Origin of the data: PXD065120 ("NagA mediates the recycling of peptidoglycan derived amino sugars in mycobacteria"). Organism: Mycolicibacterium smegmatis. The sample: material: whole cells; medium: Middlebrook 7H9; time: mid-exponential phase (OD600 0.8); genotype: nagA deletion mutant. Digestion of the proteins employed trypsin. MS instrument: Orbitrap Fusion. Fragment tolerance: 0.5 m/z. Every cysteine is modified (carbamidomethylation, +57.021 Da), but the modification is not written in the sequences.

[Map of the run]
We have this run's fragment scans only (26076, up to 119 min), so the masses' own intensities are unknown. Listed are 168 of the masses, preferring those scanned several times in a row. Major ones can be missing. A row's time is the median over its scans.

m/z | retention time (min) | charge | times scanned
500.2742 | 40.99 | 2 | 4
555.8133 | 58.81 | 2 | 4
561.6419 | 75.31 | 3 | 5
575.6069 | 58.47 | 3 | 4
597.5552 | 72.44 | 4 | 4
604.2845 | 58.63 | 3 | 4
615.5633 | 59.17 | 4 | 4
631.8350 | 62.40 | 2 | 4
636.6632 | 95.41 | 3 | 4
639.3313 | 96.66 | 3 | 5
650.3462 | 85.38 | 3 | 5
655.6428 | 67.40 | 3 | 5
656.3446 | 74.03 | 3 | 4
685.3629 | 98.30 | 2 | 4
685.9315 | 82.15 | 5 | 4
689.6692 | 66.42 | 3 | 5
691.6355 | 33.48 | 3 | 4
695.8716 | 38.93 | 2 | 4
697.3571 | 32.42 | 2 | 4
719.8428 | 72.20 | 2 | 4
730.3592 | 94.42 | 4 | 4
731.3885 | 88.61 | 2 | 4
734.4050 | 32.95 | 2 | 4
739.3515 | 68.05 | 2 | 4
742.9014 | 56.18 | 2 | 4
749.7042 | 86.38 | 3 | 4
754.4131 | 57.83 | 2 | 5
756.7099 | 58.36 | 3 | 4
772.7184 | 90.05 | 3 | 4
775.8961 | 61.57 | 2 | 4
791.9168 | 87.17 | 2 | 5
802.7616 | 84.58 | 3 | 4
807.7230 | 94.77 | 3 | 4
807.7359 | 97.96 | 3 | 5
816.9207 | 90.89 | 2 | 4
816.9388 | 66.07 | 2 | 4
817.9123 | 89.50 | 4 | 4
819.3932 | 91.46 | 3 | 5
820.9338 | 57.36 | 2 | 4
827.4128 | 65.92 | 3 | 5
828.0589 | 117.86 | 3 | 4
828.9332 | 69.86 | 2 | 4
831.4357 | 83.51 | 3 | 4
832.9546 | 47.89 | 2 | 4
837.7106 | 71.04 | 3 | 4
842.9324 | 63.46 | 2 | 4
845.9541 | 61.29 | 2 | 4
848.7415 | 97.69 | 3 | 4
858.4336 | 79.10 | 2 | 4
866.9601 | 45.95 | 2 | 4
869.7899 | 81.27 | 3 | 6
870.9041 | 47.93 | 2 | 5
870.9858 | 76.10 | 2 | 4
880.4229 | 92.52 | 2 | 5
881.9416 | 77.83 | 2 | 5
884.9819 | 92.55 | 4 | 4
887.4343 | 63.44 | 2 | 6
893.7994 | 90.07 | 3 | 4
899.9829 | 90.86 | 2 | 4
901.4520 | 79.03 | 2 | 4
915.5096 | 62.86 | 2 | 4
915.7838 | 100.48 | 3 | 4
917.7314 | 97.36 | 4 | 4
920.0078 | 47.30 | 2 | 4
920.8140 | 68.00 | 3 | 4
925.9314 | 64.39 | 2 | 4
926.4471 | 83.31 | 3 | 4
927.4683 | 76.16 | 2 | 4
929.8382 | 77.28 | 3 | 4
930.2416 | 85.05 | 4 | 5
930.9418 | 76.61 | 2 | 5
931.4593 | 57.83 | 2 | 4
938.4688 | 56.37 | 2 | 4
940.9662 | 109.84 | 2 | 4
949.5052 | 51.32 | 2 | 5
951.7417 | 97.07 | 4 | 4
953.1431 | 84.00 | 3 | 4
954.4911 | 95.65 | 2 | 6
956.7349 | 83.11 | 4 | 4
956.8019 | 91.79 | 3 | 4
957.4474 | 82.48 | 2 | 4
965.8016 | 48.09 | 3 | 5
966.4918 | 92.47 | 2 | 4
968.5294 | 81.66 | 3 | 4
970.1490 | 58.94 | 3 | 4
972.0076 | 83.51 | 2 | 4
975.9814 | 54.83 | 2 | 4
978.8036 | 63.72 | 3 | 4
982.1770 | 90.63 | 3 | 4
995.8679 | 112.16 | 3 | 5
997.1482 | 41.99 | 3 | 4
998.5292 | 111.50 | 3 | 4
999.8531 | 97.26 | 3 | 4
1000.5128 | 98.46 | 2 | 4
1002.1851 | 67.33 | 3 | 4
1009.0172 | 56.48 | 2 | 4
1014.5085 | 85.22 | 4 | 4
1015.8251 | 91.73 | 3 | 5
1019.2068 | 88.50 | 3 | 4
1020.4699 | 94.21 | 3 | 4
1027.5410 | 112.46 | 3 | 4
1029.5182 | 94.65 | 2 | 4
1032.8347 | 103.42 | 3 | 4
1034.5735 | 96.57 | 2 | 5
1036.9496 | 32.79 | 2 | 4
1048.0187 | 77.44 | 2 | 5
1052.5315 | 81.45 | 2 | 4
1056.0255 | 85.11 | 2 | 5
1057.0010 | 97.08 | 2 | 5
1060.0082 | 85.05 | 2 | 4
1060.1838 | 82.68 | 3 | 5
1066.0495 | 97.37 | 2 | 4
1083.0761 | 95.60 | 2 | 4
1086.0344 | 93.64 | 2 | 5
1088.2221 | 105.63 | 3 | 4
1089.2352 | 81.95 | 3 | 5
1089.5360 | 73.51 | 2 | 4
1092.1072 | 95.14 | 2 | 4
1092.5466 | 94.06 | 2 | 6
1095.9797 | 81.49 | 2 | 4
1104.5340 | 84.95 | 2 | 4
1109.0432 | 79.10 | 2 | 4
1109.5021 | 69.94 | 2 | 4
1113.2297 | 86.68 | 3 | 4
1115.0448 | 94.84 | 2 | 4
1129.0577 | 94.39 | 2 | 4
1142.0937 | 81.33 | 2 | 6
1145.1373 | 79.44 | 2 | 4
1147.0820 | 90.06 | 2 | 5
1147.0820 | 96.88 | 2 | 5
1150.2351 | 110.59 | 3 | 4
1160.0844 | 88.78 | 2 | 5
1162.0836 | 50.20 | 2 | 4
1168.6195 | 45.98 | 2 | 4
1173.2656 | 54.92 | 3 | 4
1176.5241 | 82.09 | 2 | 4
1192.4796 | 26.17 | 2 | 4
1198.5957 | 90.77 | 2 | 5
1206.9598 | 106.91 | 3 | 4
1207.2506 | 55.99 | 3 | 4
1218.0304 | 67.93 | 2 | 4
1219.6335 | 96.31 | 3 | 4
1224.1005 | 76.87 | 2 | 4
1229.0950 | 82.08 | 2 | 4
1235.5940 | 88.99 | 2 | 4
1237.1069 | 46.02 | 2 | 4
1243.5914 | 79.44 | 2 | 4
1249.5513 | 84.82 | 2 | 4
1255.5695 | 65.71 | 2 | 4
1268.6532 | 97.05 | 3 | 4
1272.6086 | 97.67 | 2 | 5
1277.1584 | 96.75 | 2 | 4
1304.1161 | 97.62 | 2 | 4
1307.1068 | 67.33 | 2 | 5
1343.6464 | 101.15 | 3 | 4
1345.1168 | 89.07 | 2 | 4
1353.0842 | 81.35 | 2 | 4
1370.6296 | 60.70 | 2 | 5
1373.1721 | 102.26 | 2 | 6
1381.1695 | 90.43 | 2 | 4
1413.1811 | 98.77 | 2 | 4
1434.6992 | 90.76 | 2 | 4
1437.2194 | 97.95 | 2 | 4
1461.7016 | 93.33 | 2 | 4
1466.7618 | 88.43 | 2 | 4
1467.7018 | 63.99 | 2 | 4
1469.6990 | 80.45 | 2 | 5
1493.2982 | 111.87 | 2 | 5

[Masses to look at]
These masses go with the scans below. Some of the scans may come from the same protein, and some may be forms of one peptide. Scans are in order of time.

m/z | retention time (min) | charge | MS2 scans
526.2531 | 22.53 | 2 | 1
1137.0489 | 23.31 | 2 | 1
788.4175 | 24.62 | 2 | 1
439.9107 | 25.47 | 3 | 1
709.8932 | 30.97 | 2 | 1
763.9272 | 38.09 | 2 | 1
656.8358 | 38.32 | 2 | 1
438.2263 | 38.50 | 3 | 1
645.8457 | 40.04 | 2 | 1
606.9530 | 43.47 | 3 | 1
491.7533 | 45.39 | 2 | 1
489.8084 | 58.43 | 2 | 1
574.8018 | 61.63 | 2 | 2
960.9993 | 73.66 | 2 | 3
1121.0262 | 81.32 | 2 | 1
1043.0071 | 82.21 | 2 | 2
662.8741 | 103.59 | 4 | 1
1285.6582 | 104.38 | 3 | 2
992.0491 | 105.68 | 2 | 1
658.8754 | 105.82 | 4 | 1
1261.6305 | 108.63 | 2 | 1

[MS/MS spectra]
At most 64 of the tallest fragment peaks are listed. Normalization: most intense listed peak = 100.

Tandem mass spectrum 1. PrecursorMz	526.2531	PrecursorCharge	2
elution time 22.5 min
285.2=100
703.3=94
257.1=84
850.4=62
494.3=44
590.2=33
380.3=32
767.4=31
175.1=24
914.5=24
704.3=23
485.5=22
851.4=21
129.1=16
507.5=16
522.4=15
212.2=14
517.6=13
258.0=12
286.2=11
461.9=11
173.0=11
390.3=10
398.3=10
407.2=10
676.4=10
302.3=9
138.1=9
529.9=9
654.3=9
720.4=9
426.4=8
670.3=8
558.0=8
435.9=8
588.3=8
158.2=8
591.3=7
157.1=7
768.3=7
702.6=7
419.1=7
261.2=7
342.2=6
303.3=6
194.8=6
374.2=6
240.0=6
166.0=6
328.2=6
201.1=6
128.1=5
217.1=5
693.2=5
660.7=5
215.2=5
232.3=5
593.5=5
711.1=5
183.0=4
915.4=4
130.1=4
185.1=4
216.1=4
Peptide: HFLM[+15.9949]STSGR - firm
Peak labels:
mz,ion
285.2,b2
257.1,a2
380.3,b3-H2O
767.4,y7
175.1,y1
914.5,y8
517.6,p-H2O++
398.3,b3
302.3,y3-NH3
654.3,y6
158.2,y1-NH3
157.1,y1-H2O
768.3,y7 M+1
215.2,y2-NH3
232.3,y2
915.4,y8 M+1

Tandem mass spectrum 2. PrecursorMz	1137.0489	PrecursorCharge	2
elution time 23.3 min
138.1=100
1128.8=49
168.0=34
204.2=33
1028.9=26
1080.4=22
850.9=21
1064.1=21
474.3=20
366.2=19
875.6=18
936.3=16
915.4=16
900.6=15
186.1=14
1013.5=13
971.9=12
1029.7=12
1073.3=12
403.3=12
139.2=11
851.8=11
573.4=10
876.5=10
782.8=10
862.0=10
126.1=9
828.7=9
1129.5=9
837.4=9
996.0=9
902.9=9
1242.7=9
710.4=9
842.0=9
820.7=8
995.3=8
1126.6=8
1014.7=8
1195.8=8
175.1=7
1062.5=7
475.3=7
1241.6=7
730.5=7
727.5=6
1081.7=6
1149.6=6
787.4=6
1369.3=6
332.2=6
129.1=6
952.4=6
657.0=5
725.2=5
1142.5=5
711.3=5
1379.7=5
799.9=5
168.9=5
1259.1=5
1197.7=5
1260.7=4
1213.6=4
Peptide: DVTEERPADEVHANHVAANAK - firm
Peak labels:
mz,ion
850.9,b15++ or y16++
1064.1,b20++
474.3,y5
915.4,y17++
900.6,b16++
1013.5,b9
403.3,y4
573.4,y6
1242.7,y12-H2O
710.4,y7
995.3,b9-H2O
1014.7,b9 M+1
475.3,y5 M+1
1241.6,b11
730.5,b6
332.2,y3
129.1,y1-H2O
1142.5,b10
1260.7,y12
1213.6,a11

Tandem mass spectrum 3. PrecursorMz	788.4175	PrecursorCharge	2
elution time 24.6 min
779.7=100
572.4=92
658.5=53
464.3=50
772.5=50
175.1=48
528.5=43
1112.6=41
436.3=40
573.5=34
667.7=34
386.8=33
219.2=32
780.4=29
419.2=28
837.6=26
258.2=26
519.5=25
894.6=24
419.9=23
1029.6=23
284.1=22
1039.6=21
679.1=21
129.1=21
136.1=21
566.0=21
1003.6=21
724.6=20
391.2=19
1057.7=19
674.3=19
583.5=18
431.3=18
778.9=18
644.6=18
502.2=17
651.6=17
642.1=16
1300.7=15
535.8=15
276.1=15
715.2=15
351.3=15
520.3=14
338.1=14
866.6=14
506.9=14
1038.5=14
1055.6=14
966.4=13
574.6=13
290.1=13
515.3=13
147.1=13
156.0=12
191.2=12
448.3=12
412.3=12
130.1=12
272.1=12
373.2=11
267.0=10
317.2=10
Peptide: RGHIPLGYYKDEK - firm
Peak labels:
mz,ion
779.7,p-H2O++
464.3,b4
1112.6,y9
436.3,a4
258.2,y2-H2O
519.5,y4
894.6,b8
1039.6,b9-H2O
129.1,a1 or y1-H2O
136.1,Imm-Y
391.2,y3
1057.7,b9
674.3,b6
502.2,y4-NH3
1300.7,b11
276.1,y2
351.3,b3
147.1,y1
373.2,y3-H2O

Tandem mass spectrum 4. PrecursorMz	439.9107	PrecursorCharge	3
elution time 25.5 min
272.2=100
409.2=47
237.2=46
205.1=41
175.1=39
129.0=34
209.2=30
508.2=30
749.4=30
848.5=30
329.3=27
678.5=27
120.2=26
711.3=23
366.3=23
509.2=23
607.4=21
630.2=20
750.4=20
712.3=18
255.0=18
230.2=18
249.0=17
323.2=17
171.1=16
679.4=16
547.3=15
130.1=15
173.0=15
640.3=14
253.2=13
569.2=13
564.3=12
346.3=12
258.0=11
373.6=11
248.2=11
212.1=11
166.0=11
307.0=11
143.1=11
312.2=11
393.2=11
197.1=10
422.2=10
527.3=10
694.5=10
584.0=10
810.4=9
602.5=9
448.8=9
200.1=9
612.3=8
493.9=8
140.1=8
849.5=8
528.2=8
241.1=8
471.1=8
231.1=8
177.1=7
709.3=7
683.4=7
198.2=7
Peptide: FGQHVAAVVHPR - firm
Peak labels:
mz,ion
272.2,y2
409.2,y3
205.1,b2
175.1,y1
508.2,y4
749.4,y7
848.5,y8
678.5,y6
711.3,b7
607.4,y5
640.3,b6
569.2,b5
810.4,b8
849.5,y8 M+1
177.1,a2
683.4,a7

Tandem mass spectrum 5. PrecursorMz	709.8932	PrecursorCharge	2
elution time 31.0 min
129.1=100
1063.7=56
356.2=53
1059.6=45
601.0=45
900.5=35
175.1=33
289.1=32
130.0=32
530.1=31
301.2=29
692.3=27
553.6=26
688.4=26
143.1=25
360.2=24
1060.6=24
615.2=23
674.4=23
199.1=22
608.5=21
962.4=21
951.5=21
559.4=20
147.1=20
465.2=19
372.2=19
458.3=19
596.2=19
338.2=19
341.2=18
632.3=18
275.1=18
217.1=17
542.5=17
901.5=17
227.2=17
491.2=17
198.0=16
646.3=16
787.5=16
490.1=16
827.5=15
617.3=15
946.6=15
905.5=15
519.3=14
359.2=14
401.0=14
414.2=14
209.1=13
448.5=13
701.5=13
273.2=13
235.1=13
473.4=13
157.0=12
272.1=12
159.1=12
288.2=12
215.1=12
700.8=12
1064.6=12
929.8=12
Peptide: FAHYLIDQGVKK - firm
Peak labels:
mz,ion
129.1,y1-H2O
1063.7,y9
356.2,b3
601.0,y10++
900.5,y8
674.4,y6
559.4,y5
147.1,y1
632.3,b5
275.1,y2
901.5,y8 M+1
491.2,a4
787.5,y7
519.3,b4
414.2,y4-NH3
700.8,p-H2O++
1064.6,y9 M+1

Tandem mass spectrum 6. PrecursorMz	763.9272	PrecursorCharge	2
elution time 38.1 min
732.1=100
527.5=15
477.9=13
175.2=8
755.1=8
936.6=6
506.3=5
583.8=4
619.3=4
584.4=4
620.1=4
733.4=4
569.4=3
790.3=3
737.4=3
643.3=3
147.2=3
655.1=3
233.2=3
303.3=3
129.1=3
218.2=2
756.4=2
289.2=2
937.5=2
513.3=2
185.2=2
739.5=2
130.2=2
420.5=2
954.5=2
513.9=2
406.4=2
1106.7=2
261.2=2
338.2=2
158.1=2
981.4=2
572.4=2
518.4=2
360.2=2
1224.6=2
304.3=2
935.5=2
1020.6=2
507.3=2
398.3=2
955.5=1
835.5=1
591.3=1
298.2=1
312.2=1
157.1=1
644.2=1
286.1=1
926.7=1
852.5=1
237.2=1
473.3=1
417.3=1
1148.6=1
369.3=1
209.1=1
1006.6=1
Peptide: LAIAAAGRPDVVAM[+15.9949]R - good
Peak labels:
mz,ion
175.2,y1
755.1,p-H2O++
936.6,b10
937.5,b10 M+1
185.2,b2

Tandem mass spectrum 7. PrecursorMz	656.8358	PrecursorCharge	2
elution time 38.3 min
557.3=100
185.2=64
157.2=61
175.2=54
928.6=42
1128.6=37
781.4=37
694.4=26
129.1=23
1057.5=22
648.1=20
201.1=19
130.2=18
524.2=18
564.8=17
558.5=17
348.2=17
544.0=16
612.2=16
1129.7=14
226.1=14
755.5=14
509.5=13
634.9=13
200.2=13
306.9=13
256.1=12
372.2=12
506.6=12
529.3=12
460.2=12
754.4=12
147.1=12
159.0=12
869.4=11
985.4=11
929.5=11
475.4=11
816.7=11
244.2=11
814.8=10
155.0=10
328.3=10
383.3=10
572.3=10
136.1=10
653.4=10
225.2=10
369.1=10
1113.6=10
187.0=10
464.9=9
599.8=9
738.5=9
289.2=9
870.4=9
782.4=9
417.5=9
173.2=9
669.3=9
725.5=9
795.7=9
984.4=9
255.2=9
Peptide: ALAEFSHPGLDR - firm
Peak labels:
mz,ion
557.3,y5
185.2,b2
157.2,a2 or y1-H2O
175.2,y1
928.6,y8
1128.6,y10
781.4,y7
694.4,y6
1057.5,y9
648.1,p-H2O++
564.8,y10++
558.5,y5 M+1
1129.7,y10 M+1
256.1,b3
529.3,y9++
460.2,y4
929.5,y8 M+1
464.9,y8++
782.4,y7 M+1

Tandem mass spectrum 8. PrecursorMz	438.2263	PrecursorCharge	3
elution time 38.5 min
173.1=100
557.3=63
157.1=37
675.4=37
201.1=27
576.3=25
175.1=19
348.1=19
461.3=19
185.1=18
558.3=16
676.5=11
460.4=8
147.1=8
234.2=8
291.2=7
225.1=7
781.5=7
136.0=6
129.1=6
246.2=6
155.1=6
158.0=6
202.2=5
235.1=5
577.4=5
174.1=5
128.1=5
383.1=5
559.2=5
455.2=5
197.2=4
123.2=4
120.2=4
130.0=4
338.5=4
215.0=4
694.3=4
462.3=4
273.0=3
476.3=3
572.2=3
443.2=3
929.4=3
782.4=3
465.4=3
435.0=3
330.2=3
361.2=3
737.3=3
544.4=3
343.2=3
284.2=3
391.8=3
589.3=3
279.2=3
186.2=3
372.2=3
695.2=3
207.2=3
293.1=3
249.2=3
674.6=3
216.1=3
The same neutral mass as scan 7, in a different charge state and at about the same time. Recurring here: that scan's b2, y1, y4, y5, y6 and y7.
Peptide: ALAEFSHPGLDR - firm
Peak labels:
mz,ion
557.3,y5
157.1,a2 or y1-H2O
175.1,y1
348.1,y6++
185.1,b2
558.3,y5 M+1
460.4,y4
781.5,y7
694.3,y6
443.2,y4-NH3
782.4,y7 M+1

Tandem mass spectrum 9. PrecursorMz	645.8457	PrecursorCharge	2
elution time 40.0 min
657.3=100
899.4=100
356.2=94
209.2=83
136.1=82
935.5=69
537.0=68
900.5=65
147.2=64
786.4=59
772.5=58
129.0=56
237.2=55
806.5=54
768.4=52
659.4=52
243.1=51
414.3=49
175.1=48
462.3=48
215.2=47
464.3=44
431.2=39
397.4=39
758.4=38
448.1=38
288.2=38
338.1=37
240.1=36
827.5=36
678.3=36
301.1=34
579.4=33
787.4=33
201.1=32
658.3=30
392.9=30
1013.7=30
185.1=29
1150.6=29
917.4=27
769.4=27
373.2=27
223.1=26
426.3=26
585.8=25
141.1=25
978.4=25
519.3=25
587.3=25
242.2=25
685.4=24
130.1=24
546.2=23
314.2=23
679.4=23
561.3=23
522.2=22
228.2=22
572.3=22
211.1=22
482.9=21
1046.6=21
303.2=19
Against scan 5, this peptide measures about 128.10 Da lighter. Recurring here: scan 5's b3, b4 and y1. Moved by the same mass: scan 5's y5 to 431.2 (y4 here), y6 to 546.2 (y5 here), y7 to 659.4 (y6 here), y8 to 772.5 (y7 here), y9 to 935.5 (y8 here).
Peptide: FAHYLIDQGVK - firm
Peak labels:
mz,ion
356.2,b3
136.1,Imm-Y
935.5,y8
537.0,y9++
147.2,y1
772.5,y7
659.4,y6
431.2,y4
201.1,b2-H2O
373.2,b6++
519.3,b4
546.2,y5
228.2,y2-H2O
572.3,y10++
303.2,y3

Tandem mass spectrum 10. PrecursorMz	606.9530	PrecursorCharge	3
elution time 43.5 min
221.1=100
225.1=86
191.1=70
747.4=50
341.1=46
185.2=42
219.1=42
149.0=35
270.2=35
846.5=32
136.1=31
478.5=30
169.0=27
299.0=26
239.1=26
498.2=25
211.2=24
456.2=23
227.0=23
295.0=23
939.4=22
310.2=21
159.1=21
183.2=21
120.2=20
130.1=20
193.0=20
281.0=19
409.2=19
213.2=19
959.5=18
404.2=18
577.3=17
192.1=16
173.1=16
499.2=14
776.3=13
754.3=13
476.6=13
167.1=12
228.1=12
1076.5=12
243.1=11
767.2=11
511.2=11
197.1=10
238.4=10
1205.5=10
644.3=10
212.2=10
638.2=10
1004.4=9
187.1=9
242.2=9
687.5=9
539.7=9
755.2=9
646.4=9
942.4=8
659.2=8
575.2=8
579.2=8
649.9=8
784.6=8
Peptide: AFAPVQEHYYDEPPR - firm
Peak labels:
mz,ion
191.1,a2
185.2,y3++
219.1,b2
136.1,Imm-Y
478.5,y11+++
498.2,y4
939.4,y7
120.2,Imm-F
776.3,y6
1076.5,y8
1205.5,y9

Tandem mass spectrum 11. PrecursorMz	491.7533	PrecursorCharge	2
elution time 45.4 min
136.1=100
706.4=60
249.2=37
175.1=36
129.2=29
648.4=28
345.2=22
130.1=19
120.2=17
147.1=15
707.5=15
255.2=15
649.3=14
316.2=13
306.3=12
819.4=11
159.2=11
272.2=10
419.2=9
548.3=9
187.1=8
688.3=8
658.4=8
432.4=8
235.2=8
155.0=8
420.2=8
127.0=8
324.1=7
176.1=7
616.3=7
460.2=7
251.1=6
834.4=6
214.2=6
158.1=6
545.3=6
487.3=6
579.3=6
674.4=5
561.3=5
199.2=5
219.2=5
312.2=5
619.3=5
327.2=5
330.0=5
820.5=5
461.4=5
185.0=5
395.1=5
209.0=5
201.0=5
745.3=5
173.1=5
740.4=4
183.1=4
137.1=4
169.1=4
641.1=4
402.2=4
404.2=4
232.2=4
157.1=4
Peptide: YLGTEFPR - firm
Peak labels:
mz,ion
706.4,y6
249.2,a2
175.1,y1
120.2,Imm-F
707.5,y6 M+1
255.2,y2-NH3
649.3,y5
316.2,b3-H2O or y5-H2O++
306.3,a3
819.4,y7
272.2,y2
419.2,y3
548.3,y4
688.3,y6-H2O
158.1,y1-NH3
820.5,y7 M+1
402.2,y3-NH3
157.1,y1-H2O

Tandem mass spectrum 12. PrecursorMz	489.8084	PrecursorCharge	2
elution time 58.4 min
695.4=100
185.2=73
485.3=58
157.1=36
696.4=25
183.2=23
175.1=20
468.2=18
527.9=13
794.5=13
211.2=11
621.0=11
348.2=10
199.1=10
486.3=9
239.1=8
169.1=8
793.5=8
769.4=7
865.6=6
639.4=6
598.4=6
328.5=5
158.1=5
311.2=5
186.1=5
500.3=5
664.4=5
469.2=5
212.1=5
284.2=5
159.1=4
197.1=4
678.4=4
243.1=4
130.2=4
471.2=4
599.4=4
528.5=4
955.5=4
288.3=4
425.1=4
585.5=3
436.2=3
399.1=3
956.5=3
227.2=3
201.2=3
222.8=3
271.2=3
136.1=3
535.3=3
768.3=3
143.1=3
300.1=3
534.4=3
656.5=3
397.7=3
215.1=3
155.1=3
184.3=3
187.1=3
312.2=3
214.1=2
Peptide: IAVPIPNVR - firm
Peak labels:
mz,ion
695.4,y6
185.2,b2
485.3,y4
157.1,a2
696.4,y6 M+1
175.1,y1
468.2,y4-NH3
794.5,y7
348.2,y6++
486.3,y4 M+1
865.6,y8
598.4,y5
469.2,y4-NH3 M+1
284.2,b3
678.4,y6-NH3
243.1,y4++

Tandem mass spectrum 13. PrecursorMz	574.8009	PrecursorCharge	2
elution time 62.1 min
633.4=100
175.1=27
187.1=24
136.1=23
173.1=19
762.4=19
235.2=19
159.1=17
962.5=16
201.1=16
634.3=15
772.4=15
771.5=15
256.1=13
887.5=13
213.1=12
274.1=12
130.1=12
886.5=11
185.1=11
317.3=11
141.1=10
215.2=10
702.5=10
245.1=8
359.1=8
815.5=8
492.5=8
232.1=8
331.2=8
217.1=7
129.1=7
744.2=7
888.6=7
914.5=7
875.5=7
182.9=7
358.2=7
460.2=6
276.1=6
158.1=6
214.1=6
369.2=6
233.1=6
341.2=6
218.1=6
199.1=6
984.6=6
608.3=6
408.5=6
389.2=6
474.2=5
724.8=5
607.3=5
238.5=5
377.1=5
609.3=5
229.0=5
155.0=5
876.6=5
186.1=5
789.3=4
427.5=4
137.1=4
Peptide: GESLEPFLTR - firm
Peak labels:
mz,ion
633.4,y5
175.1,y1
187.1,b2
762.4,y6
159.1,a2
962.5,y8
634.3,y5 M+1
256.1,b3-H2O
274.1,b3
317.3,y5++
875.5,y7
276.1,y2
158.1,y1-NH3
369.2,b4-H2O
389.2,y3
876.6,y7 M+1

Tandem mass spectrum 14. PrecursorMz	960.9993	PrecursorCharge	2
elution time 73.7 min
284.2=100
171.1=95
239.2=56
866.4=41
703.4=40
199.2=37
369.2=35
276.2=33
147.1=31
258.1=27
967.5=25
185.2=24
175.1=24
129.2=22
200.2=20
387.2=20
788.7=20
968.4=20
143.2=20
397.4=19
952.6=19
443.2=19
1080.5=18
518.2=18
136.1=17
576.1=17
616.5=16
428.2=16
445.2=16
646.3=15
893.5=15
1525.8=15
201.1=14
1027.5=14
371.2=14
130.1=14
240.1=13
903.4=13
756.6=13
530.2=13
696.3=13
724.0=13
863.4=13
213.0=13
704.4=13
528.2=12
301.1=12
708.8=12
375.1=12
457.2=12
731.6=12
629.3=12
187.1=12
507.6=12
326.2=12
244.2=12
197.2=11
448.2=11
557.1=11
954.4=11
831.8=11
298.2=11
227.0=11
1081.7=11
Peptide: VALISGGDQLTYGQLEEK - firm
Peak labels:
mz,ion
284.2,b3
171.1,b2
866.4,y7
703.4,y6
369.2,a4
276.2,y2
147.1,y1
258.1,y2-H2O
967.5,y8
129.2,y1-H2O
387.2,y3-H2O
968.4,y8 M+1
143.2,a2
397.4,b4
1080.5,y9
518.2,y4
136.1,Imm-Y
646.3,y5
704.4,y6 M+1
954.4,b10
1081.7,y9 M+1

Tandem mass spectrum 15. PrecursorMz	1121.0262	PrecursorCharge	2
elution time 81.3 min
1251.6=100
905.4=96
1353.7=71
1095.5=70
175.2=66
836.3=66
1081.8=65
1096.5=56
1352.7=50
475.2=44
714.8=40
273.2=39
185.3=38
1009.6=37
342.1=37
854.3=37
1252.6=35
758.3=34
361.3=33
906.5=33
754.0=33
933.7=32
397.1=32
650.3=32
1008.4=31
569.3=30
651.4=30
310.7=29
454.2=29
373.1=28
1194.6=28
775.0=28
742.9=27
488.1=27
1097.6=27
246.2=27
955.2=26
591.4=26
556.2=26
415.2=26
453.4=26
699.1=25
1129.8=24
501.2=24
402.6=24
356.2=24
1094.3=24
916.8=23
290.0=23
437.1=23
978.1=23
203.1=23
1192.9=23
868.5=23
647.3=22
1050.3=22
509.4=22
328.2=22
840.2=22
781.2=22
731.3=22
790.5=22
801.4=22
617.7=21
Peptide: GNTCELTLTGVSGDADTFGVAR - firm
Peak labels:
mz,ion
1251.6,y13
905.4,y18++
1095.5,y11
175.2,y1
836.3,y8
1096.5,y11 M+1
1352.7,y14
273.2,b3
1252.6,y13 M+1
758.3,b7-H2O
650.3,y6
1008.4,y10
1194.6,y12
775.0,y16-H2O++
246.2,y2
415.2,b4-H2O
647.3,a6
328.2,y3-NH3

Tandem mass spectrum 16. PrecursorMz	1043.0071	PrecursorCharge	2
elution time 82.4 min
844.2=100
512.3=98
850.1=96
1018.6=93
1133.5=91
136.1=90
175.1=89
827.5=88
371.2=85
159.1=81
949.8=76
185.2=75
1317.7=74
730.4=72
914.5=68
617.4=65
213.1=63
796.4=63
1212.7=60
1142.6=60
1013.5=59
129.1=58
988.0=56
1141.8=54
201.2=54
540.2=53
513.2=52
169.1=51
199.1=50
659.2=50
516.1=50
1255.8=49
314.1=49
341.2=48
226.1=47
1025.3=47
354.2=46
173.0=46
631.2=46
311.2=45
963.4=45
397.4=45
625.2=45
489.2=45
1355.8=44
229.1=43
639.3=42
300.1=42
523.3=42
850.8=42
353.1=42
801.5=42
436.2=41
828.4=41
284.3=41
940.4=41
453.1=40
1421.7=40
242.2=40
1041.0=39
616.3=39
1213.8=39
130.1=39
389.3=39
Peptide: WPGAQVEALDSSPEMVAAAR - firm
Peak labels:
mz,ion
1018.6,y10
1133.5,y11
175.1,y1
1317.7,y13
540.2,b5
341.2,b3
639.3,b6
284.3,b2

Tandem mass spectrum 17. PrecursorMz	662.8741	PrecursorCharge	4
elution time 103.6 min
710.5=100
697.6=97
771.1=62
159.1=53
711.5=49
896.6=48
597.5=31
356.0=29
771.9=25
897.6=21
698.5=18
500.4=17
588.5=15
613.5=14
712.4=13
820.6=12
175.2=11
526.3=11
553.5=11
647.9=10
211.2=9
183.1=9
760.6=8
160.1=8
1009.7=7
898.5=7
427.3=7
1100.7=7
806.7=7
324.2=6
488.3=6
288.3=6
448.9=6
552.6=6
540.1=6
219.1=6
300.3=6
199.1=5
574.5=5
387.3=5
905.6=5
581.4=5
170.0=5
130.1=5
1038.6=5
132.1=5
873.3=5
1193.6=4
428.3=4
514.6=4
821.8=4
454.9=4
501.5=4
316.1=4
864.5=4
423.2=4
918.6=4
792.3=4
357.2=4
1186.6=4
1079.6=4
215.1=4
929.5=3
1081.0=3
Peptide: AFHAVRPLSVDEAM[+15.9949]VLWPLLVLR - firm
Peak labels:
mz,ion
710.5,y6
697.6,b13++
771.1,b14++
159.1,Imm-W
711.5,y6 M+1
896.6,y7
597.5,b11++
356.0,y6++ or b3
897.6,y7 M+1
500.4,y4
588.5,b11-H2O++
613.5,y5
820.6,b15++
175.2,y1
526.3,b5
1009.7,y8
427.3,b4
288.3,y2
448.9,y7++
219.1,b2
387.3,y3
1193.6,b11
501.5,y4 M+1

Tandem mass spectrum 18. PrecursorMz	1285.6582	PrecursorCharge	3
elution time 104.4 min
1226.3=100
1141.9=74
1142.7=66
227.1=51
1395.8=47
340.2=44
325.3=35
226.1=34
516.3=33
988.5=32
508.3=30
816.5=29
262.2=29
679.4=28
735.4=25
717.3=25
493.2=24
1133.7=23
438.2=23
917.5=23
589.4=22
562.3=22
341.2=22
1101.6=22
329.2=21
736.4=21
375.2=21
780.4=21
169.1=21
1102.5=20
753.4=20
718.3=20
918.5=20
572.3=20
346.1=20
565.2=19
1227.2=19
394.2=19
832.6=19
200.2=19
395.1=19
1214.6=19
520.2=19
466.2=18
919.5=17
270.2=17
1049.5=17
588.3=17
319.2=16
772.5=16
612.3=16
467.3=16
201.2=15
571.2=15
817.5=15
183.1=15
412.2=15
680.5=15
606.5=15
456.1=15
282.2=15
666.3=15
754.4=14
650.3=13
Peptide: STVGFNFLAEPELPAPQVSEAQAEQILATHYGLQAK - good
Peak labels:
mz,ion
1141.9,y21++
340.2,y6++
516.3,y5
988.5,y9
816.5,y7
679.4,y6
735.4,b7-H2O
917.5,y8
1101.6,y10
329.2,y3-NH3
753.4,b7
346.1,y3
1214.6,y11
270.2,b3-H2O
1049.5,b10-NH3
588.3,b6-H2O
817.5,y7 M+1
680.5,y6 M+1

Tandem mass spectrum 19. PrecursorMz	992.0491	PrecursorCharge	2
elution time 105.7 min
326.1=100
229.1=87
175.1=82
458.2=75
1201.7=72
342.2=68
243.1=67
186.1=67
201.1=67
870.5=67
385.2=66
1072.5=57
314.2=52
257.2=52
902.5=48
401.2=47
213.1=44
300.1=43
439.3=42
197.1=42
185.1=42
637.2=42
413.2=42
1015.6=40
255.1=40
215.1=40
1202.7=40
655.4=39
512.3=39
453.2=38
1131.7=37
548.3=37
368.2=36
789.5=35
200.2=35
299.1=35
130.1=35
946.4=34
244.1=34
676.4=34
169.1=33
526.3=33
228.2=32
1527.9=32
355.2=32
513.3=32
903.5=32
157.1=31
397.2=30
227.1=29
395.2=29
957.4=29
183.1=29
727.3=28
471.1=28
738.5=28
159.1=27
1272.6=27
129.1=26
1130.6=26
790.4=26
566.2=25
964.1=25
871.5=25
Peptide: AGGALSPEVADLLLQYPLR - firm
Peak labels:
mz,ion
229.1,a4
175.1,y1
1201.7,y10
342.2,a5
186.1,b3
385.2,y3
257.2,b4
902.5,y7
439.3,b6-H2O
1015.6,y8
1202.7,y10 M+1
655.4,a8
548.3,y4
789.5,y6
676.4,y5
526.3,a7
903.5,y7 M+1
157.1,y1-H2O
129.1,b2
1130.6,y9
566.2,y9++

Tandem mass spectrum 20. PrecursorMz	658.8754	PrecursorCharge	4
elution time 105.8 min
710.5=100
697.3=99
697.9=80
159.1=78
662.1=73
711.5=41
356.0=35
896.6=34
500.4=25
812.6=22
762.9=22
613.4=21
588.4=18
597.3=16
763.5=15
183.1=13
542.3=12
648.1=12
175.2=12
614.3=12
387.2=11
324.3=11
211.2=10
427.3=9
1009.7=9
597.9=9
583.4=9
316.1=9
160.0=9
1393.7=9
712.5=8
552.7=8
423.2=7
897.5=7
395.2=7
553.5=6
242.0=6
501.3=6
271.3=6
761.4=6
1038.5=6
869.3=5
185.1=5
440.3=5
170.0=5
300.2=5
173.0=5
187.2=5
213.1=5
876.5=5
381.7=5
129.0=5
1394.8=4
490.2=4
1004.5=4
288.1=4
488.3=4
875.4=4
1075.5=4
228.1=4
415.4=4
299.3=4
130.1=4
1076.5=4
Relative to scan 17, the neutral mass is about 15.99 Da lighter. Shared peaks include that scan's y1, y2, y3, y4, y5, y6, y7 and y8. Moved by the same mass, divided by the ion's charge: scan 17's b14++ to 762.9, b15++ to 812.6.
Peptide: AFHAVRPLSVDEAMVLWPLLVLR - firm
Peak labels:
mz,ion
710.5,y6
697.3,b13++
159.1,Imm-W
662.1,b12++
711.5,y6 M+1
356.0,y6++
896.6,y7
500.4,y4
812.6,b15++
762.9,b14++
613.4,y5
588.4,b11-H2O++
597.3,b11++
542.3,b15+++
175.2,y1
387.2,y3
427.3,b4
1009.7,y8
1393.7,b13
897.5,y7 M+1
501.3,y4 M+1
761.4,b7-H2O
1394.8,b13 M+1
490.2,b9++
288.1,y2

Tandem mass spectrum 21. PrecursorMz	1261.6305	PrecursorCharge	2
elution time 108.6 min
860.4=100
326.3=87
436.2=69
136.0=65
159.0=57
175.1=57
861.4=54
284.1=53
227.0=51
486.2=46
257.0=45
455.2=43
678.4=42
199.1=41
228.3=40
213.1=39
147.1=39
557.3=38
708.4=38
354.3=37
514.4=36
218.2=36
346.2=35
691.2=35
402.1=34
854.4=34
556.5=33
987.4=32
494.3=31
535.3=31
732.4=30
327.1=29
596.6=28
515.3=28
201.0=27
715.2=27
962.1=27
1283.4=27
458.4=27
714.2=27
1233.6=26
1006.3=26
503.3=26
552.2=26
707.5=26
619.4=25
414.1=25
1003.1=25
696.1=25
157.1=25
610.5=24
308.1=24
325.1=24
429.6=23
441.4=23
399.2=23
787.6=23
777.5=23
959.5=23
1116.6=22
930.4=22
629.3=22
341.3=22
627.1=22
Peptide: LGEWFWGFQQQGVVPDIVSMAK - good
Peak labels:
mz,ion
860.4,y8
436.2,y4
159.0,Imm-W
861.4,y8 M+1
486.2,b4
147.1,y1
218.2,y2
535.3,y5
201.0,y2-NH3
959.5,y9

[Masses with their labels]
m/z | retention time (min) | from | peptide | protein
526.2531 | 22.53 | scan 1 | HFLM[+15.9949]STSGR | Aminotransferase class-III (A0R2R8)
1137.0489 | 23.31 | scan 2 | DVTEERPADEVHANHVAANAK | fadD19
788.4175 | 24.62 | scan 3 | RGHIPLGYYKDEK | fadD19
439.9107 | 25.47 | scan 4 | FGQHVAAVVHPR | fadD19
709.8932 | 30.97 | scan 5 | FAHYLIDQGVKK | fadD19
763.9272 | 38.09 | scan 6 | LAIAAAGRPDVVAM[+15.9949]R | Aminotransferase class-III (A0R2R8)
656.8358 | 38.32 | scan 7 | ALAEFSHPGLDR | Aminotransferase class-III (A0R2R8)
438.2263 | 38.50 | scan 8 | ALAEFSHPGLDR | Aminotransferase class-III (A0R2R8)
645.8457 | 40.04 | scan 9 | FAHYLIDQGVK | fadD19
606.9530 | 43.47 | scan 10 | AFAPVQEHYYDEPPR | Aminotransferase class-III (A0R2R8)
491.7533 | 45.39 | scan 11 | YLGTEFPR | glgE
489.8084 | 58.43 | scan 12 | IAVPIPNVR | Aminotransferase class-III (A0R2R8)
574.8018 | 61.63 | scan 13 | GESLEPFLTR | glgE
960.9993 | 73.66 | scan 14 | VALISGGDQLTYGQLEEK | fadD19
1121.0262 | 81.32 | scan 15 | GNTCELTLTGVSGDADTFGVAR | Aminotransferase class-III (A0R2R8)
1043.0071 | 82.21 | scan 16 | WPGAQVEALDSSPEMVAAAR | tam
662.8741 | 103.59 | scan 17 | AFHAVRPLSVDEAM[+15.9949]VLWPLLVLR | Aminotransferase class-III (A0R2R8)
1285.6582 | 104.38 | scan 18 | STVGFNFLAEPELPAPQVSEAQAEQILATHYGLQAK | Aminotransferase class-III (A0R2R8)
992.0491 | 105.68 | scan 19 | AGGALSPEVADLLLQYPLR | glgE
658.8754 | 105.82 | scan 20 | AFHAVRPLSVDEAMVLWPLLVLR | Aminotransferase class-III (A0R2R8)
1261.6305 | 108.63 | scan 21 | LGEWFWGFQQQGVVPDIVSMAK | Aminotransferase class-III (A0R2R8)

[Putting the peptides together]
- Scans 1, 6, 7, 8, 10, 12, 15, 17, 18, 20 and 21: 9 peptides of Aminotransferase class-III (MSMEG_5211, A0R2R8). These scans cover residues 6-41, 96-104, 159-170, 285-307, 480-501, 562-576, 583-591, 666-680 and 798-819 of its 977 residues.
- Scans 2, 3, 4, 5, 9 and 14: 6 peptides of Medium/long-chain-fatty-acid--CoA/3-oxocholest-4-en-26-oate--CoA ligase (fadD19, A0R4Q2). These scans cover residues 20-37, 41-52, 386-398, 472-483 and 531-551 of its 551 residues.
- Scans 11, 13 and 19: 3 peptides of Alpha-1,4-glucan:maltose-1-phosphate maltosyltransferase (glgE, Q9RP48). These scans cover residues 56-63, 189-207 and 568-577 of its 697 residues.